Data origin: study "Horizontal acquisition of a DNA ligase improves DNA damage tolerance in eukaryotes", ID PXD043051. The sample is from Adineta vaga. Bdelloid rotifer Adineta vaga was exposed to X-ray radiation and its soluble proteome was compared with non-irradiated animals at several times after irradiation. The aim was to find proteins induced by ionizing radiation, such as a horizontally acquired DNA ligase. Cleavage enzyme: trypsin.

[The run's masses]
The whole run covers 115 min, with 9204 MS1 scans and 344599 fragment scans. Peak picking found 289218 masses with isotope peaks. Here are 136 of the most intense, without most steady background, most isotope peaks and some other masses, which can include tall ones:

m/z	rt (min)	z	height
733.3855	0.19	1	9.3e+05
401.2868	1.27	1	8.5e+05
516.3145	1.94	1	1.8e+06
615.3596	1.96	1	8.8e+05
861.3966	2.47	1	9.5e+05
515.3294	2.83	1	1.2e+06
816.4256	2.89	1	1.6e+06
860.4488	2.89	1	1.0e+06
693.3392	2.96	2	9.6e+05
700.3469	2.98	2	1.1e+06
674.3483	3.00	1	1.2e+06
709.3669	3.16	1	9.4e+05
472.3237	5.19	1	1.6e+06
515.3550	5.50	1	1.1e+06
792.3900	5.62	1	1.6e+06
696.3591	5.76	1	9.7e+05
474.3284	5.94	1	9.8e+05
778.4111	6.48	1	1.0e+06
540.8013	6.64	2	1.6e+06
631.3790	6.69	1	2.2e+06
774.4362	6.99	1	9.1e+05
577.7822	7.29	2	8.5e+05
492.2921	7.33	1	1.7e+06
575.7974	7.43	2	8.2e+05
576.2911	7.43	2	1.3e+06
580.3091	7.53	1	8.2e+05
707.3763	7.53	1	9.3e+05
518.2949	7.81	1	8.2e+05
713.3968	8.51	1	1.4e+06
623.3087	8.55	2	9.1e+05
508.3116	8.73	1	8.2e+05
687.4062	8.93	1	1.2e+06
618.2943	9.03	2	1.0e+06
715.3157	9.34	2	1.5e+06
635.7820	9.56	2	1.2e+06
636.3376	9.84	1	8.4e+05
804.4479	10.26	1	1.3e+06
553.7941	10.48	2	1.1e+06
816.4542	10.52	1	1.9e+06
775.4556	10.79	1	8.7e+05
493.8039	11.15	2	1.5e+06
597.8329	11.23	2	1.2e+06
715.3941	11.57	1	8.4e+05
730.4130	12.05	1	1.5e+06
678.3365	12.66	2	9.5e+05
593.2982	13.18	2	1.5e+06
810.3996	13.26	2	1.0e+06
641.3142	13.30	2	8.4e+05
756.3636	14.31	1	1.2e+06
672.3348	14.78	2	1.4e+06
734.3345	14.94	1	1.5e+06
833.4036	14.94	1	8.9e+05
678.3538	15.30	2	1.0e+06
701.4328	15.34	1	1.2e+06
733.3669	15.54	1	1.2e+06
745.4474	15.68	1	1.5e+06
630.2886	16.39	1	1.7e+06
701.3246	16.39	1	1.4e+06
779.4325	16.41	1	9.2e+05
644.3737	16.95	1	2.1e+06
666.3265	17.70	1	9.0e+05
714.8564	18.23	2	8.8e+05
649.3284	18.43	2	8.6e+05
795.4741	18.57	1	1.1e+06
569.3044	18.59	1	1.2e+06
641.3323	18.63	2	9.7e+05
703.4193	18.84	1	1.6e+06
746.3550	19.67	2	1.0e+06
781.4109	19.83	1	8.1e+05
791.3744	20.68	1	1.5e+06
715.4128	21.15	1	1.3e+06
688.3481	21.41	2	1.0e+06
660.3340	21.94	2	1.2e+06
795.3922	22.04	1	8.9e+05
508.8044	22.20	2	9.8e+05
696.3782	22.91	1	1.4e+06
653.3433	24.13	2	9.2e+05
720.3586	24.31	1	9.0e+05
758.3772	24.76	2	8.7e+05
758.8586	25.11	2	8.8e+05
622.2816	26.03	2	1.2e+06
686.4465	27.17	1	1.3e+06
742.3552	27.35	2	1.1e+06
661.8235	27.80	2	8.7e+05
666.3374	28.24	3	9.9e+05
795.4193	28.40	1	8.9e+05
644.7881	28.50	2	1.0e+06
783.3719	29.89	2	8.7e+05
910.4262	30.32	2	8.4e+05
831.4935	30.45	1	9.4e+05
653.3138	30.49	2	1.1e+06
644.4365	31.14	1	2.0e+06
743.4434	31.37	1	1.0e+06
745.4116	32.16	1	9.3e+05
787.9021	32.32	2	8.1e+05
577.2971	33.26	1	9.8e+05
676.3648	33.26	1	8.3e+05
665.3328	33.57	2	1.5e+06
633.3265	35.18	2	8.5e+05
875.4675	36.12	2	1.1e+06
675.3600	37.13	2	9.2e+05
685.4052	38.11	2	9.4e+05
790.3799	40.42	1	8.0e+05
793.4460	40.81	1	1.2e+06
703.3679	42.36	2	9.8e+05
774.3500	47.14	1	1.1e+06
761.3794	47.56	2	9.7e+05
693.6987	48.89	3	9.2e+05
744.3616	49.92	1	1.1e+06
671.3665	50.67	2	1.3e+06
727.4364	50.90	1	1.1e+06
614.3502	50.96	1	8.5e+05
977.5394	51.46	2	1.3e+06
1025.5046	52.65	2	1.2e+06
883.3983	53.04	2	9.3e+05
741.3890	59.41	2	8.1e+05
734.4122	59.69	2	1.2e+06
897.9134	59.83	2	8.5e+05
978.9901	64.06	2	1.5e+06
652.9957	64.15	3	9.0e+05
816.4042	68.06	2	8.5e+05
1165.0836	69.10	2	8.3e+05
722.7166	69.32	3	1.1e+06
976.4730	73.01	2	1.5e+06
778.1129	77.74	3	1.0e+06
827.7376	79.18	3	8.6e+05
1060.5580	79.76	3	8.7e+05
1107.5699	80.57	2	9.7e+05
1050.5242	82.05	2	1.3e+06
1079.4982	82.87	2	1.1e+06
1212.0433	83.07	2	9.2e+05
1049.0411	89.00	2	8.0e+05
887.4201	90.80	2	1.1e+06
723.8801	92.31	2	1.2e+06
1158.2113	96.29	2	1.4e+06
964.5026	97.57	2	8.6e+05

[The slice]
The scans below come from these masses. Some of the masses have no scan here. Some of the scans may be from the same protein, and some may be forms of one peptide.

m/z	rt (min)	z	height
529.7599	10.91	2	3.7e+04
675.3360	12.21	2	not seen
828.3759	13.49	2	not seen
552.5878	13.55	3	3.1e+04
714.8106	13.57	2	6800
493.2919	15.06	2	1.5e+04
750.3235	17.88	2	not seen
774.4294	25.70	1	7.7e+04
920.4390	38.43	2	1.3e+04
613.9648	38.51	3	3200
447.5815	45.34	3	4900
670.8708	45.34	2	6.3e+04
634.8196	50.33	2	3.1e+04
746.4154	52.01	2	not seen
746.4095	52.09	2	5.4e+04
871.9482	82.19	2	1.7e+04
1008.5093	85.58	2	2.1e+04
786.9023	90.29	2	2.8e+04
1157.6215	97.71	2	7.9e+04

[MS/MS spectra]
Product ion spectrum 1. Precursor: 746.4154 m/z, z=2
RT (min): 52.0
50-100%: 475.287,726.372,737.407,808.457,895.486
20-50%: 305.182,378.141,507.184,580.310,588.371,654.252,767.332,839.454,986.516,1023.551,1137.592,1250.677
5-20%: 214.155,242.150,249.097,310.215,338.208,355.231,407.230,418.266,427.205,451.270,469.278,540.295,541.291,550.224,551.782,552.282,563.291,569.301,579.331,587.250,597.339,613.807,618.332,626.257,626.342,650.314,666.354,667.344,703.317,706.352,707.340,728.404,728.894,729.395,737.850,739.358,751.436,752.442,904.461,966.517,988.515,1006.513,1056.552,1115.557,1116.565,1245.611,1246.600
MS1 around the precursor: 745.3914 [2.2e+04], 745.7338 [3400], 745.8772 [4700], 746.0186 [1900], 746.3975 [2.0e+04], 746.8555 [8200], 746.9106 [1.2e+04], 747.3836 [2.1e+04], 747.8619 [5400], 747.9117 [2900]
Best hit: QLLNQSGYIGLTGK, high
From: Radical SAM core domain-containing protein (OKA104_LOCUS827, A0A818GCA4, Adineta steineri)
Identified fragments: 737.407: parent-H2O(2+), 895.486: y9, 475.287: y5, 808.457: y8, 588.371: y6, 580.310: b5-NH3, 1137.592: y11, 1023.551: y10, 305.182: y3, 1250.677: y12, 355.231: b3, 242.150: b2, 418.266: y4, 469.278: b4, 597.339: b5, 1006.513: y10-NH3, 579.331: b5-H2O, 338.208: b3-NH3, 667.344: b6-NH3, 214.155: a2, 569.301: y11(2+), 751.436: y7, 1056.552: b10-H2O, 904.461: b8, 666.354: b6-H2O, 451.270: b4-H2O

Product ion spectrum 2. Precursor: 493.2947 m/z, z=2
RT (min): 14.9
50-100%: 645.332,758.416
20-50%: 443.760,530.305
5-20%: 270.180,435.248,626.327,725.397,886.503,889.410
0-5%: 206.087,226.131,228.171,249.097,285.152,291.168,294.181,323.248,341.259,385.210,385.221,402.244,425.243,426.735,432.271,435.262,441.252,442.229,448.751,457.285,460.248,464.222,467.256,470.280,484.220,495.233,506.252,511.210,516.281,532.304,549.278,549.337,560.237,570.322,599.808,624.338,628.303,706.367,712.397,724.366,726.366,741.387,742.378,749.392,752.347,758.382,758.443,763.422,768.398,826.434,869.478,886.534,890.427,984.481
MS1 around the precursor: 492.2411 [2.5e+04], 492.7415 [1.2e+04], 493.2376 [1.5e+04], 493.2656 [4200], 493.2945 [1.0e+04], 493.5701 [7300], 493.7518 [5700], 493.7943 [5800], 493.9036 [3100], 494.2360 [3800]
Best hit: no confident match

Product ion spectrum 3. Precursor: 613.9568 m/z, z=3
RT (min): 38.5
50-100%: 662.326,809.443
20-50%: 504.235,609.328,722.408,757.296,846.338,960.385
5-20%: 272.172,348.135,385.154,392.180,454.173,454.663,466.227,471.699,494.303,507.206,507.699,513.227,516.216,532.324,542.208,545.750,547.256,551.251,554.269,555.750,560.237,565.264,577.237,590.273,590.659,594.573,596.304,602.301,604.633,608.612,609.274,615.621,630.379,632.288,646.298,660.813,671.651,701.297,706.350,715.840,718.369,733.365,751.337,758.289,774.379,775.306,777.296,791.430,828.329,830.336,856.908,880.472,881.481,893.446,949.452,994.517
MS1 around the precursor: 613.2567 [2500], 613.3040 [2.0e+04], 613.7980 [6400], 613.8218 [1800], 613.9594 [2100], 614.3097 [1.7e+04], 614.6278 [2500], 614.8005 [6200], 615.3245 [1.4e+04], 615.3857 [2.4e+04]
Best hit: EMNREDANASLDYIAK, high
From: Radical SAM core domain-containing protein (OKA104_LOCUS827, A0A818GCA4, Adineta steineri)
Identified fragments: 809.443: y7, 609.328: y5, 757.296: b6-H2O, 722.408: y6, 846.338: b7, 960.385: b8, 828.329: b7-H2O, 758.289: b6-NH3, 880.472: y8, 513.227: b4-H2O, 994.517: y9, 516.216: b9(2+), 392.180: internal LDY, 471.699: b8-H2O(2+), 494.303: y4, 507.699: b9-NH3(2+), 733.365: y13(2+), 507.206: b9-H2O(2+), 791.430: y7-H2O, 775.306: b6

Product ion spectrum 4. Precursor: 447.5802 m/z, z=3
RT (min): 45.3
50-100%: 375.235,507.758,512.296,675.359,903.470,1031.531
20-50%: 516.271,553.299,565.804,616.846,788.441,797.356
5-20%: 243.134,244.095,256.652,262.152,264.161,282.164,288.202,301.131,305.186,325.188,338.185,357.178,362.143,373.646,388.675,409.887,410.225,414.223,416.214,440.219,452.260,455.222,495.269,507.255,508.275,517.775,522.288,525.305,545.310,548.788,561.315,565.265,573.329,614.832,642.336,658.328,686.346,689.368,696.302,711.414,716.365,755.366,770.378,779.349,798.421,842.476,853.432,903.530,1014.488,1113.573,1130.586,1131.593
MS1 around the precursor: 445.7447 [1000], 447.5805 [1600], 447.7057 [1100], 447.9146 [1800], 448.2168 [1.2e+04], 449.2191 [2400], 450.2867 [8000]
Best hit: IPVQDLYHLSR, high
From: Radical SAM core domain-containing protein (OKA104_LOCUS827, A0A818GCA4, Adineta steineri)
Identified fragments: 512.296: y4, 903.470: y7, 675.359: y5, 507.758: y8-NH3(2+), 1031.531: y8, 375.235: y3, 788.441: y6, 553.299: b5, 565.804: y9(2+), 516.271: y8(2+), 440.219: internal PVQD, 495.269: y4-NH3, 410.225: y10(3+) iso1, 525.305: a5, 409.887: y10(3+), 262.152: y2, 716.365: internal PVQDLY, 325.188: internal PVQ, 1131.593: y9 iso1, 301.131: internal YH, 357.178: internal QDL, 1130.586: y9, 338.185: y5(2+), 658.328: y5-NH3, 244.095: internal QD, 256.652: y4(2+), 1113.573: y9-NH3

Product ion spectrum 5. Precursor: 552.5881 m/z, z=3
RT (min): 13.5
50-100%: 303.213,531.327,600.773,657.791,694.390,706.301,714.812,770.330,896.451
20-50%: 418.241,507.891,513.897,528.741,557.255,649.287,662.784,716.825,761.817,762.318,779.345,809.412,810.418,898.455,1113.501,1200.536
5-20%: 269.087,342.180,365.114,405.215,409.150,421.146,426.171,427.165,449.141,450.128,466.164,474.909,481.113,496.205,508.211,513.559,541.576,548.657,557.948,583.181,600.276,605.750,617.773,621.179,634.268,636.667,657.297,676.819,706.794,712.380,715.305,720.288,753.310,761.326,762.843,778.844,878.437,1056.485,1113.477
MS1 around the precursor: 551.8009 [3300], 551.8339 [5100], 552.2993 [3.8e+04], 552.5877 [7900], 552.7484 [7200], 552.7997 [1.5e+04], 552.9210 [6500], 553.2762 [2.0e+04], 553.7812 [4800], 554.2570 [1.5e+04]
Best hit: VQNNSGC[+57.0215]SDYLDKR, high
From: Radical SAM core domain-containing protein (OKA104_LOCUS827, A0A818GCA4, Adineta steineri)
Identified fragments: 714.812: y12(2+), 694.390: y5, 896.451: y7, 303.213: y2, 531.327: y4, 657.791: y11(2+), 770.330: y13-NH3(2+), 706.301: y12-NH3(2+), 600.773: y10(2+), 557.255: y9(2+), 418.241: y3, 810.418: y6 iso1, 809.412: y6, 1113.501: y9, 1200.536: y10, 649.287: y11-NH3(2+), 528.741: y8(2+), 1056.485: y8, 778.844: y13(2+), 600.276: b6, 878.437: y7-H2O, 405.215: y6(2+), 342.180: b3

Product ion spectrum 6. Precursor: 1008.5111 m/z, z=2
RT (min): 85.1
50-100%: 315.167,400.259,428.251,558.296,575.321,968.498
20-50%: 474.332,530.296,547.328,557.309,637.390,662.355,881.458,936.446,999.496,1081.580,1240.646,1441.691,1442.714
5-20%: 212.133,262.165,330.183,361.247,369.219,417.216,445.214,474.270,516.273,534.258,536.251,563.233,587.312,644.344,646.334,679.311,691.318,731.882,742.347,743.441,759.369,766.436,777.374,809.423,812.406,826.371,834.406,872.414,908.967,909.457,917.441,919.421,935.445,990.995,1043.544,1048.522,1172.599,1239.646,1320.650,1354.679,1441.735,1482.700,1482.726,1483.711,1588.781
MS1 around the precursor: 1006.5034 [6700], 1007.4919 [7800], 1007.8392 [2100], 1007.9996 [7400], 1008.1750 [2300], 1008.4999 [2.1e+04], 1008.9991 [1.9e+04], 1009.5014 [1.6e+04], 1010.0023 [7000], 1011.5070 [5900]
Best hit: SLNLFSDGTLSDEYLLTK, high
From: Radical SAM core domain-containing protein (OKA104_LOCUS827, A0A818GCA4, Adineta steineri)
Identified fragments: 575.321: b5, 428.251: b4, 315.167: b3, 558.296: b5-NH3, 968.498: y8, 400.259: a4, 637.390: y5, 999.496: parent-H2O(2+), 1081.580: y9, 881.458: y7, 474.332: y4, 1441.691: y13, 547.328: a5, 557.309: b5-H2O, 662.355: b6, 1354.679: y12, 766.436: y6, 777.374: b7, 759.369: b7-H2O, 361.247: y3, 1588.781: y14, 644.344: b6-H2O, 917.441: b9-H2O, 1048.522: b10, 935.445: b9, 1239.646: y11, 834.406: b8
Another precursor seems to contribute: DGTFIYFEDNAGVIVNNK (2+, m/z 1008.49): 474.270: y4, 534.258: b5, 743.441: y7, 1043.544: y10, 1172.599: y11, 1482.726: y13

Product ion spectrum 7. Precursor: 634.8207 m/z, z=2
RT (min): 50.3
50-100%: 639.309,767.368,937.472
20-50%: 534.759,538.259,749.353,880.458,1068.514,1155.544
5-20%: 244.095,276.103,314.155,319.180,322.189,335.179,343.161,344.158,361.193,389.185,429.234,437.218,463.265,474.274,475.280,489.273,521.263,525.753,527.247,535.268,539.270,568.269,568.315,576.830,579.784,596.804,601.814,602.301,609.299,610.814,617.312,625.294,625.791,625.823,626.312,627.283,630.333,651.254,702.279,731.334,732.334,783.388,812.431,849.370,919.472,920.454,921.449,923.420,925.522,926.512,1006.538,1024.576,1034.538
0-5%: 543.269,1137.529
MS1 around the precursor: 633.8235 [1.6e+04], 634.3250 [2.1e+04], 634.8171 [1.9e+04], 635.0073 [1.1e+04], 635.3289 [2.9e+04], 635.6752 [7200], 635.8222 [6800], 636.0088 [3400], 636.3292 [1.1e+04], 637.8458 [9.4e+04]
Best hit: ISMGLQTTDFR, high
From: Radical SAM core domain-containing protein (OKA104_LOCUS827, A0A818GCA4, Adineta steineri)
Identified fragments: 767.368: y6, 937.472: y8, 639.309: y5, 1155.544: y10, 1068.514: y9, 880.458: y7, 534.759: y9(2+), 749.353: y6-H2O, 538.259: y4, 322.189: y2, 361.193: a4, 389.185: b4, 626.312: parent-NH3(2+), 437.218: y3, 276.103: internal SMG, 314.155: b3-H2O, 525.753: y9-H2O(2+), 920.454: y8-NH3, 919.472: y8-H2O, 630.333: b6, 1137.529: y10-H2O

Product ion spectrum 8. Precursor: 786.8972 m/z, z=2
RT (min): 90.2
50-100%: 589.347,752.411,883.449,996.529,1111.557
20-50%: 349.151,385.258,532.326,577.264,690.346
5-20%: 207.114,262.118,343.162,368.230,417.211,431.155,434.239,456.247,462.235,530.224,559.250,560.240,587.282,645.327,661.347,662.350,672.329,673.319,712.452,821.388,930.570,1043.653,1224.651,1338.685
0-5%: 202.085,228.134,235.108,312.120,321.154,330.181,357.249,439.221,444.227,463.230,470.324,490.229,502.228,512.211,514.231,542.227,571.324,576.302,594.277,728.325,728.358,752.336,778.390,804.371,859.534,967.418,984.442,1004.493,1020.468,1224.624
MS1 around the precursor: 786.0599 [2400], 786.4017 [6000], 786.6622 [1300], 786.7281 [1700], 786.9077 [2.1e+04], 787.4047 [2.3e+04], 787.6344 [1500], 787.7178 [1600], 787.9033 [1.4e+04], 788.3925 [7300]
Best hit: SFNIDLMYGFPLR, high
From: Radical SAM core domain-containing protein (OKA104_LOCUS827, A0A818GCA4, Adineta steineri)
Identified fragments: 752.411: y6, 883.449: y7, 1111.557: y9, 589.347: y5, 996.529: y8, 385.258: y3, 349.151: b3, 577.264: b5, 690.346: b6, 532.326: y4, 1224.651: y10, 462.235: b4, 1338.685: y11, 560.240: b5-NH3, 207.114: a2, 434.239: a4, 672.329: b6-H2O, 343.162: internal NID, 559.250: b5-H2O, 368.230: y3-NH3, 456.247: internal NIDL, 662.350: a6, 673.319: b6-NH3, 262.118: internal FN, 821.388: b7, 778.390: parent-NH3(2+), 490.229: internal FNID, 984.442: b8, 804.371: b7-NH3, 321.154: a3, 235.108: b2, 444.227: b4-H2O, 967.418: b8-NH3, 228.134: internal NI

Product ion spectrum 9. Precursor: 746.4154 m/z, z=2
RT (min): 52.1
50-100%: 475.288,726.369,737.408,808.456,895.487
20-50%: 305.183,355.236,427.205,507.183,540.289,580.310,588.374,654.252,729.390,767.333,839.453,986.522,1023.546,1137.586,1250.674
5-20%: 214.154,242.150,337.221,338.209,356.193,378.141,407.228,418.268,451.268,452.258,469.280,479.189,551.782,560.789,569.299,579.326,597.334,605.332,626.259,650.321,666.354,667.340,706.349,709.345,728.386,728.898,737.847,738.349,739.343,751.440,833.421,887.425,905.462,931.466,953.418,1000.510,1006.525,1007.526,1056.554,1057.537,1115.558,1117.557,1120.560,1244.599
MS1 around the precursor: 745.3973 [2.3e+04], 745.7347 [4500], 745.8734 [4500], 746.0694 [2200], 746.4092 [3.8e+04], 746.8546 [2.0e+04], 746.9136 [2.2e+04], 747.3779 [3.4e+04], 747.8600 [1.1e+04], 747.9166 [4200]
The same precursor as scan 1 and at about the same time. Shared peaks include scan 1's y6, y7, y8, y9, y10, y11, y11(2+) and y12.
Best hit: QLLNQSGYIGLTGK, high
From: Radical SAM core domain-containing protein (OKA104_LOCUS827, A0A818GCA4, Adineta steineri)
Identified fragments: 737.408: parent-H2O(2+), 895.487: y9, 808.456: y8, 475.288: y5, 1137.586: y11, 588.374: y6, 1023.546: y10, 580.310: b5-NH3, 305.183: y3, 355.236: b3, 1250.674: y12, 1007.526: y10-NH3 iso1, 242.150: b2, 1006.525: y10-NH3, 214.154: a2, 338.209: b3-NH3, 469.280: b4, 751.440: y7, 418.268: y4, 1120.560: y11-NH3, 667.340: b6-NH3, 597.334: b5, 579.326: b5-H2O, 452.258: b4-NH3, 1000.510: b9-NH3, 560.789: y11-NH3(2+), 569.299: y11(2+), 666.354: b6-H2O, 887.425: b8-NH3, 337.221: b3-H2O, 356.193: internal LNQ, 1057.537: b10-NH3, 1056.554: b10-H2O, 451.268: b4-H2O

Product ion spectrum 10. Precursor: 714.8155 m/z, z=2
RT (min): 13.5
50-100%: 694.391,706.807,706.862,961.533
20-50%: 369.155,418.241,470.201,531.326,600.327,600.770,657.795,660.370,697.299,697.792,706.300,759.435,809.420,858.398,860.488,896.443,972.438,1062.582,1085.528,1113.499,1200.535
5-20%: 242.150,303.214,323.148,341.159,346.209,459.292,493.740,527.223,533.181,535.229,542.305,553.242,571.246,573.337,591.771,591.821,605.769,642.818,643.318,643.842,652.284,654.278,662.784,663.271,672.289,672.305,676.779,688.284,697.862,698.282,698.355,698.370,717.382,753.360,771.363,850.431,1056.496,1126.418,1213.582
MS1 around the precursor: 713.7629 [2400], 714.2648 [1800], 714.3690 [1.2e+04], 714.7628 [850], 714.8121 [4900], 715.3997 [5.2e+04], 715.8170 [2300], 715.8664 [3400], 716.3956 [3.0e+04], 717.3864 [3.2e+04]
Against scan 5, the neutral mass is about 227.13 Da lighter. The two peak together, so the shorter may have broken off the longer in the ion source. The peaks in common include scan 5's y5, y6, y7, y8, y9, y10, y10(2+) and y11(2+).
Best hit: NNSGC[+57.0215]SDYLDKR, high
From: Radical SAM core domain-containing protein (OKA104_LOCUS827, A0A818GCA4, Adineta steineri)
Identified fragments: 706.807: parent-NH3(2+) iso1, 694.391: y5, 896.443: y7, 1113.499: y9, 706.300: parent-NH3(2+), 600.770: y10(2+), 1200.535: y10, 657.795: y11(2+), 531.326: y4, 809.420: y6, 418.241: y3, 303.214: y2, 591.771: y10-H2O(2+), 1126.418: b10, 1056.496: y8, 533.181: b5

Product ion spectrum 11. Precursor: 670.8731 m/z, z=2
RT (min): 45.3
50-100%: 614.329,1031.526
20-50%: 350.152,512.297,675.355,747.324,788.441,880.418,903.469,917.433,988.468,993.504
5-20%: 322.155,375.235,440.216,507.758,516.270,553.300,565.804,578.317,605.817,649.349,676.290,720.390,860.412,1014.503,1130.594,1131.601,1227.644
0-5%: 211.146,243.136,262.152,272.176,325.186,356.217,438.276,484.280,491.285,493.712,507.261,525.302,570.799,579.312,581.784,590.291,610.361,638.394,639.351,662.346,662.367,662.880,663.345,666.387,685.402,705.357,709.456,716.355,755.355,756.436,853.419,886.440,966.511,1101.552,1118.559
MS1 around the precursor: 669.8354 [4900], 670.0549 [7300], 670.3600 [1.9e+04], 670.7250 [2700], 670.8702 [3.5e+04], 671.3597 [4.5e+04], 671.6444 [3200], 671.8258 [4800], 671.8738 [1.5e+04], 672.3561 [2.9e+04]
The same neutral mass as scan 4, in a different charge state and at about the same time. Recurring here: scan 4's y4, y5, y6, y7, y8, y8(2+), y9 and y9(2+).
Best hit: IPVQDLYHLSR, high
From: Radical SAM core domain-containing protein (OKA104_LOCUS827, A0A818GCA4, Adineta steineri)
Identified fragments: 614.329: y10(2+), 1031.526: y8, 903.469: y7, 675.355: y5, 788.441: y6, 512.297: y4, 1131.601: y9 iso1, 1130.594: y9, 553.300: b5, 507.758: y8-NH3(2+), 440.216: internal PVQD, 649.349: b6-NH3, 516.270: y8(2+), 1014.503: y8-NH3, 605.817: y10-NH3(2+), 565.804: y9(2+), 1227.644: y10, 375.235: y3, 666.387: b6, 662.346: parent-NH3(2+), 325.186: internal PVQ, 262.152: y2, 438.276: b4, 507.261: y8-H2O(2+), 525.302: a5, 638.394: a6, 211.146: b2, 886.440: y7-NH3, 966.511: b8
Another precursor seems to contribute: YWLC[+57.0215]AASGSSIK (2+, m/z 671.83): 350.152: b2, 491.285: y5, 578.317: y6, 720.390: y8, 880.418: y9, 993.504: y10

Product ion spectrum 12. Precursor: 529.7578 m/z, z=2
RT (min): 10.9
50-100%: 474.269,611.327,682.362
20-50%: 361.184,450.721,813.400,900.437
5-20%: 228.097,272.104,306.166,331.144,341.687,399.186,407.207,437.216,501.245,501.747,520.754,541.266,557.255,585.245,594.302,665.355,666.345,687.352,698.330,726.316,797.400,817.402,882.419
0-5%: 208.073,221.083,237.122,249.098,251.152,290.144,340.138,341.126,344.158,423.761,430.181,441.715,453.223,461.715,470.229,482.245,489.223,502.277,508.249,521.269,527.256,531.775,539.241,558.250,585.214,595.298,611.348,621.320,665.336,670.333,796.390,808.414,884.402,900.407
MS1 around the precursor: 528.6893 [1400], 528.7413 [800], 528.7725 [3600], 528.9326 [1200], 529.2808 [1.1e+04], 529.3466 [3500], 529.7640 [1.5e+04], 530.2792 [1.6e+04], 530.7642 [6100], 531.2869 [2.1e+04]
Best hit: GTSMAHLADR, high
From: Radical SAM core domain-containing protein (OKA104_LOCUS827, A0A818GCA4, Adineta steineri)
Identified fragments: 682.362: y6, 611.327: y5, 474.269: y4, 900.437: y8, 813.400: y7, 361.184: y3, 450.721: y8(2+), 306.166: y5(2+), 594.302: y5-NH3, 585.245: b6, 228.097: b3-H2O, 407.207: y7(2+), 501.245: y9(2+), 520.754: parent-H2O(2+), 437.216: internal HLAD, 882.419: y8-H2O, 698.330: b7, 341.687: y6(2+), 665.336: y6-NH3, 670.333: a7, 290.144: y2, 441.715: y8-H2O(2+), 251.152: internal HL, 884.402: b9, 344.158: y3-NH3, 430.181: b5-H2O

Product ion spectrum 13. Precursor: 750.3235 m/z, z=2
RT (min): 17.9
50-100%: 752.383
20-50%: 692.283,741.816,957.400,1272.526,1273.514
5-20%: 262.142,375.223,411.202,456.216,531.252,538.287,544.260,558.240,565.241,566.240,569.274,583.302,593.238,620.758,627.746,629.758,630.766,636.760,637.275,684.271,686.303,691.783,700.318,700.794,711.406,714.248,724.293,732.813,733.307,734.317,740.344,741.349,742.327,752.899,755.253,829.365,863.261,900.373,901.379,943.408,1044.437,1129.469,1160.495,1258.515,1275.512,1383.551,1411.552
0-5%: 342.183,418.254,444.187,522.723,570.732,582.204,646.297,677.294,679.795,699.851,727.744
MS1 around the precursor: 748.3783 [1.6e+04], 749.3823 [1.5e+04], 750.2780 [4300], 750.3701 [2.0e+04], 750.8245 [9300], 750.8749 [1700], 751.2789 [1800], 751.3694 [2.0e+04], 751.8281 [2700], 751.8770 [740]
Compared with scan 5, the neutral mass is about 156.11 Da lighter. Shared peaks include scan 5's b3. Shifted by that mass: that scan's y4 to 375.223 (y3 here), y5 to 538.287 (y4 here), y7 to 740.344 (y6 here), y8 to 900.373 (y7 here), y9 to 957.400 (y8 here).
Best hit: VQNNSGC[+57.0215]SDYLDK, high
From: Radical SAM core domain-containing protein (OKA104_LOCUS827, A0A818GCA4, Adineta steineri)
Identified fragments: 741.816: parent-NH3(2+), 692.283: y12-NH3(2+), 957.400: y8, 1272.526: y11, 538.287: y4, 700.794: y12(2+), 691.783: y12-H2O(2+), 375.223: y3, 262.142: y2, 740.344: y6, 1044.437: y9, 901.379: y7 iso1, 900.373: y7, 627.746: y11-H2O(2+), 636.760: y11(2+), 456.216: b4, 1383.551: y12-NH3, 444.187: internal QNNS, 522.723: y9(2+), 342.183: b3, 570.732: y10-H2O(2+)

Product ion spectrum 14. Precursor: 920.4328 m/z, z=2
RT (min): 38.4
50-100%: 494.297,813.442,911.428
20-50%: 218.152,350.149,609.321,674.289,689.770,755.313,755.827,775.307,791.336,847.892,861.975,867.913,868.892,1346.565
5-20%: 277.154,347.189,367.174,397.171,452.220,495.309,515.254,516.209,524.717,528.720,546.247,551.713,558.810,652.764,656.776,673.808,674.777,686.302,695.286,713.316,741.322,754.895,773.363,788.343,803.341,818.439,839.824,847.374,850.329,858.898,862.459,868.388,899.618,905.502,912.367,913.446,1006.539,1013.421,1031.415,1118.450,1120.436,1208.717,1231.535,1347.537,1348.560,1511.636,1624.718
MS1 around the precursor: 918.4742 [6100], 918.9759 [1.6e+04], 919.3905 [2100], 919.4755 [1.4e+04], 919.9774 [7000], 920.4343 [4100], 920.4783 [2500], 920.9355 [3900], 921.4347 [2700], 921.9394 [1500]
Same neutral mass as scan 3, at another charge and at about the same time. Recurring here: that scan's b6, b9(2+), y4 and y5.
Best hit: EMNREDANASLDYIAK, high
From: Radical SAM core domain-containing protein (OKA104_LOCUS827, A0A818GCA4, Adineta steineri)
Identified fragments: 494.297: y4, 911.428: parent-H2O(2+), 755.313: b13(2+), 1346.565: b12, 775.307: b6, 218.152: y2, 609.321: y5, 516.209: b9(2+), 1118.450: b10, 1231.535: b11, 847.374: b15(2+), 862.459: y8-H2O, 1013.421: b9-H2O, 1031.415: b9, 803.341: b14-NH3(2+)

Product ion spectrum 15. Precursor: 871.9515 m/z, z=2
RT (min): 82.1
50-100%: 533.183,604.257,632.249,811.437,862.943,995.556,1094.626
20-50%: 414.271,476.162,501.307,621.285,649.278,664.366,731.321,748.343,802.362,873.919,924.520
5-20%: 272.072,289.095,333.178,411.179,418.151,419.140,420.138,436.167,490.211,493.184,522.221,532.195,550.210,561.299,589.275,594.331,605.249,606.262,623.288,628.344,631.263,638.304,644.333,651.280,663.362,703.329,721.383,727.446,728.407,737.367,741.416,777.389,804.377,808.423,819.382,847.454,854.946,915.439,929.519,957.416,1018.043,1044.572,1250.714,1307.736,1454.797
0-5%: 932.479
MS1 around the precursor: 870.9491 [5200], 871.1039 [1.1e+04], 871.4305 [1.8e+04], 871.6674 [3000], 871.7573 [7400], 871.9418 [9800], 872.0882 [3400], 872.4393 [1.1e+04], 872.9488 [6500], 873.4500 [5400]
Best hit: QC[+57.0215]FGGVVALFYSPAVK, high
From: Radical SAM core domain-containing protein (OKA104_LOCUS827, A0A818GCA4, Adineta steineri)
Identified fragments: 862.943: parent-H2O(2+), 811.437: y7, 632.249: b6-NH3, 995.556: y9, 533.183: b5-NH3, 1094.626: y10, 414.271: y4, 731.321: b7-NH3, 664.366: y6, 924.520: y8, 501.307: y5, 802.362: b8-NH3, 649.278: b6, 748.343: b7, 476.162: b4-NH3, 621.285: a6, 1307.736: y13, 436.167: b3, 915.439: b9-NH3, 631.263: b6-H2O, 550.210: b5, 419.140: b3-NH3, 289.095: b2, 1250.714: y12, 418.151: b3-H2O, 493.184: b4, 1454.797: y14, 532.195: b5-H2O, 819.382: b8, 272.072: b2-NH3, 932.479: b9

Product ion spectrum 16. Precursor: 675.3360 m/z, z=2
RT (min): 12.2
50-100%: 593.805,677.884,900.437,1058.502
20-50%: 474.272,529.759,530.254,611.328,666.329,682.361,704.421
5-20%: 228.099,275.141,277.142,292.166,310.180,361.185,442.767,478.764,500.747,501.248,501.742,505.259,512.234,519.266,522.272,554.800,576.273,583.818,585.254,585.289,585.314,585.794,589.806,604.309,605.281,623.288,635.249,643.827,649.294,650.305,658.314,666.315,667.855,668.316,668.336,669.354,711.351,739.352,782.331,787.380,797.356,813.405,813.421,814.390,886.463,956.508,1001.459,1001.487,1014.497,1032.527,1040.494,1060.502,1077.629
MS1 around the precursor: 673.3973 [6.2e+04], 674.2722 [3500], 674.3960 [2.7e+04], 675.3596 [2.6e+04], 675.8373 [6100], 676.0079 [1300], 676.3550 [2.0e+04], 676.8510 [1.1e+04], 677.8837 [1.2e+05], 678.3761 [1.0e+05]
Relative to scan 12, the neutral mass is about 291.16 Da heavier. The peaks in common include that scan's y3, y4, y5, y6, y7, y8 and y9(2+).
Best hit: YKGTSMAHLADR, high
From: Radical SAM core domain-containing protein (OKA104_LOCUS827, A0A818GCA4, Adineta steineri)
Identified fragments: 1058.502: y10, 593.805: y11(2+), 900.437: y8, 682.361: y6, 666.329: parent-H2O(2+), 529.759: y10(2+), 611.328: y5, 474.272: y4, 361.185: y3, 1001.487: y9, 292.166: b2, 668.316: b6, 275.141: b2-NH3, 813.405: y7, 585.794: y11-NH3(2+) iso1, 585.289: y11-NH3(2+), 739.352: b7, 650.305: b6-H2O, 501.248: y9(2+), 1040.494: y10-H2O, 711.351: a7

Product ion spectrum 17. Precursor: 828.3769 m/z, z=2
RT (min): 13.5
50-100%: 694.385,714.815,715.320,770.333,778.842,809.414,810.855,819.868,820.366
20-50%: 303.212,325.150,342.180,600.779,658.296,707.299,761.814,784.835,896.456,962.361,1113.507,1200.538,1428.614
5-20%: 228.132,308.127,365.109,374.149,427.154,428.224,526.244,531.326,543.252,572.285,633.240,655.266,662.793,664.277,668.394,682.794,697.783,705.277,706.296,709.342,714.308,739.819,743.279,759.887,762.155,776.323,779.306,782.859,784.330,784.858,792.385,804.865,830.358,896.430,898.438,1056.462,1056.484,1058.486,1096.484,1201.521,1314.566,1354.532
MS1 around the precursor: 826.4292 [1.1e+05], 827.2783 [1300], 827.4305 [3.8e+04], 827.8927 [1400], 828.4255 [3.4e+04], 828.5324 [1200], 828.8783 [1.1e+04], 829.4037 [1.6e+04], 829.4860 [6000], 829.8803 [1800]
Same neutral mass as scan 5, in a different charge state and at about the same time. The peaks in common include that scan's y6, y7, y8, y9, y10, y10(2+), y12(2+) and y13(2+).
Best hit: VQNNSGC[+57.0215]SDYLDKR, high
From: Radical SAM core domain-containing protein (OKA104_LOCUS827, A0A818GCA4, Adineta steineri)
Identified fragments: 820.366: parent-NH3(2+) iso1, 715.320: y12(2+) iso1, 714.815: y12(2+), 819.868: parent-NH3(2+), 770.333: y13-NH3(2+), 778.842: y13(2+), 694.385: y5, 809.414: y6, 1113.507: y9, 896.456: y7, 303.212: y2, 1428.614: y12, 1200.538: y10, 600.779: y10(2+), 962.361: b9, 325.150: b3-NH3, 342.180: b3, 543.252: b5, 1096.484: y9-NH3, 531.326: y4, 1314.566: y11, 1056.484: y8, 706.296: y12-NH3(2+), 792.385: y6-NH3, 228.132: b2, 743.279: b7-NH3

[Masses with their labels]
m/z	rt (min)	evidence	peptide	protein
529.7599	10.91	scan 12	GTSMAHLADR	Radical SAM core domain-containing protein (A0A818GCA4)
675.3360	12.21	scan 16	YKGTSMAHLADR	Radical SAM core domain-containing protein (A0A818GCA4)
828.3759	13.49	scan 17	VQNNSGC[+57.0215]SDYLDKR	Radical SAM core domain-containing protein (A0A818GCA4)
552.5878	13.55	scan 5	VQNNSGC[+57.0215]SDYLDKR	Radical SAM core domain-containing protein (A0A818GCA4)
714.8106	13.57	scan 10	NNSGC[+57.0215]SDYLDKR	Radical SAM core domain-containing protein (A0A818GCA4)
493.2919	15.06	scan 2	unknown	-
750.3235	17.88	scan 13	VQNNSGC[+57.0215]SDYLDK	Radical SAM core domain-containing protein (A0A818GCA4)
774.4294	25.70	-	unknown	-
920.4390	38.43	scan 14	EMNREDANASLDYIAK	Radical SAM core domain-containing protein (A0A818GCA4)
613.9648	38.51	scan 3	EMNREDANASLDYIAK	Radical SAM core domain-containing protein (A0A818GCA4)
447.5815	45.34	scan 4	IPVQDLYHLSR	Radical SAM core domain-containing protein (A0A818GCA4)
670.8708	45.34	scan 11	IPVQDLYHLSR	Radical SAM core domain-containing protein (A0A818GCA4)
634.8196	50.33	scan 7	ISMGLQTTDFR	Radical SAM core domain-containing protein (A0A818GCA4)
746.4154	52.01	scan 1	QLLNQSGYIGLTGK	Radical SAM core domain-containing protein (A0A818GCA4)
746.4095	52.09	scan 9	QLLNQSGYIGLTGK	Radical SAM core domain-containing protein (A0A818GCA4)
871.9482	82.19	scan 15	QC[+57.0215]FGGVVALFYSPAVK	Radical SAM core domain-containing protein (A0A818GCA4)
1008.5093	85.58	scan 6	SLNLFSDGTLSDEYLLTK	Radical SAM core domain-containing protein (A0A818GCA4)
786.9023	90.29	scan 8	SFNIDLMYGFPLR	Radical SAM core domain-containing protein (A0A818GCA4)
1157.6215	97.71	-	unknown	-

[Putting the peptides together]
- Scans 1, 3, 4, 5, 6, 7, 8, 9, 10, 11, 12, 13, 14, 15, 16 and 17: 12 peptides of Radical SAM core domain-containing protein (OKA104_LOCUS827, A0A818GCA4, Adineta steineri). These scans cover residues 226-236, 240-255, 267-279, 309-320, 335-348, 354-367, 412-422, 486-501 and 813-830 of its 837 residues.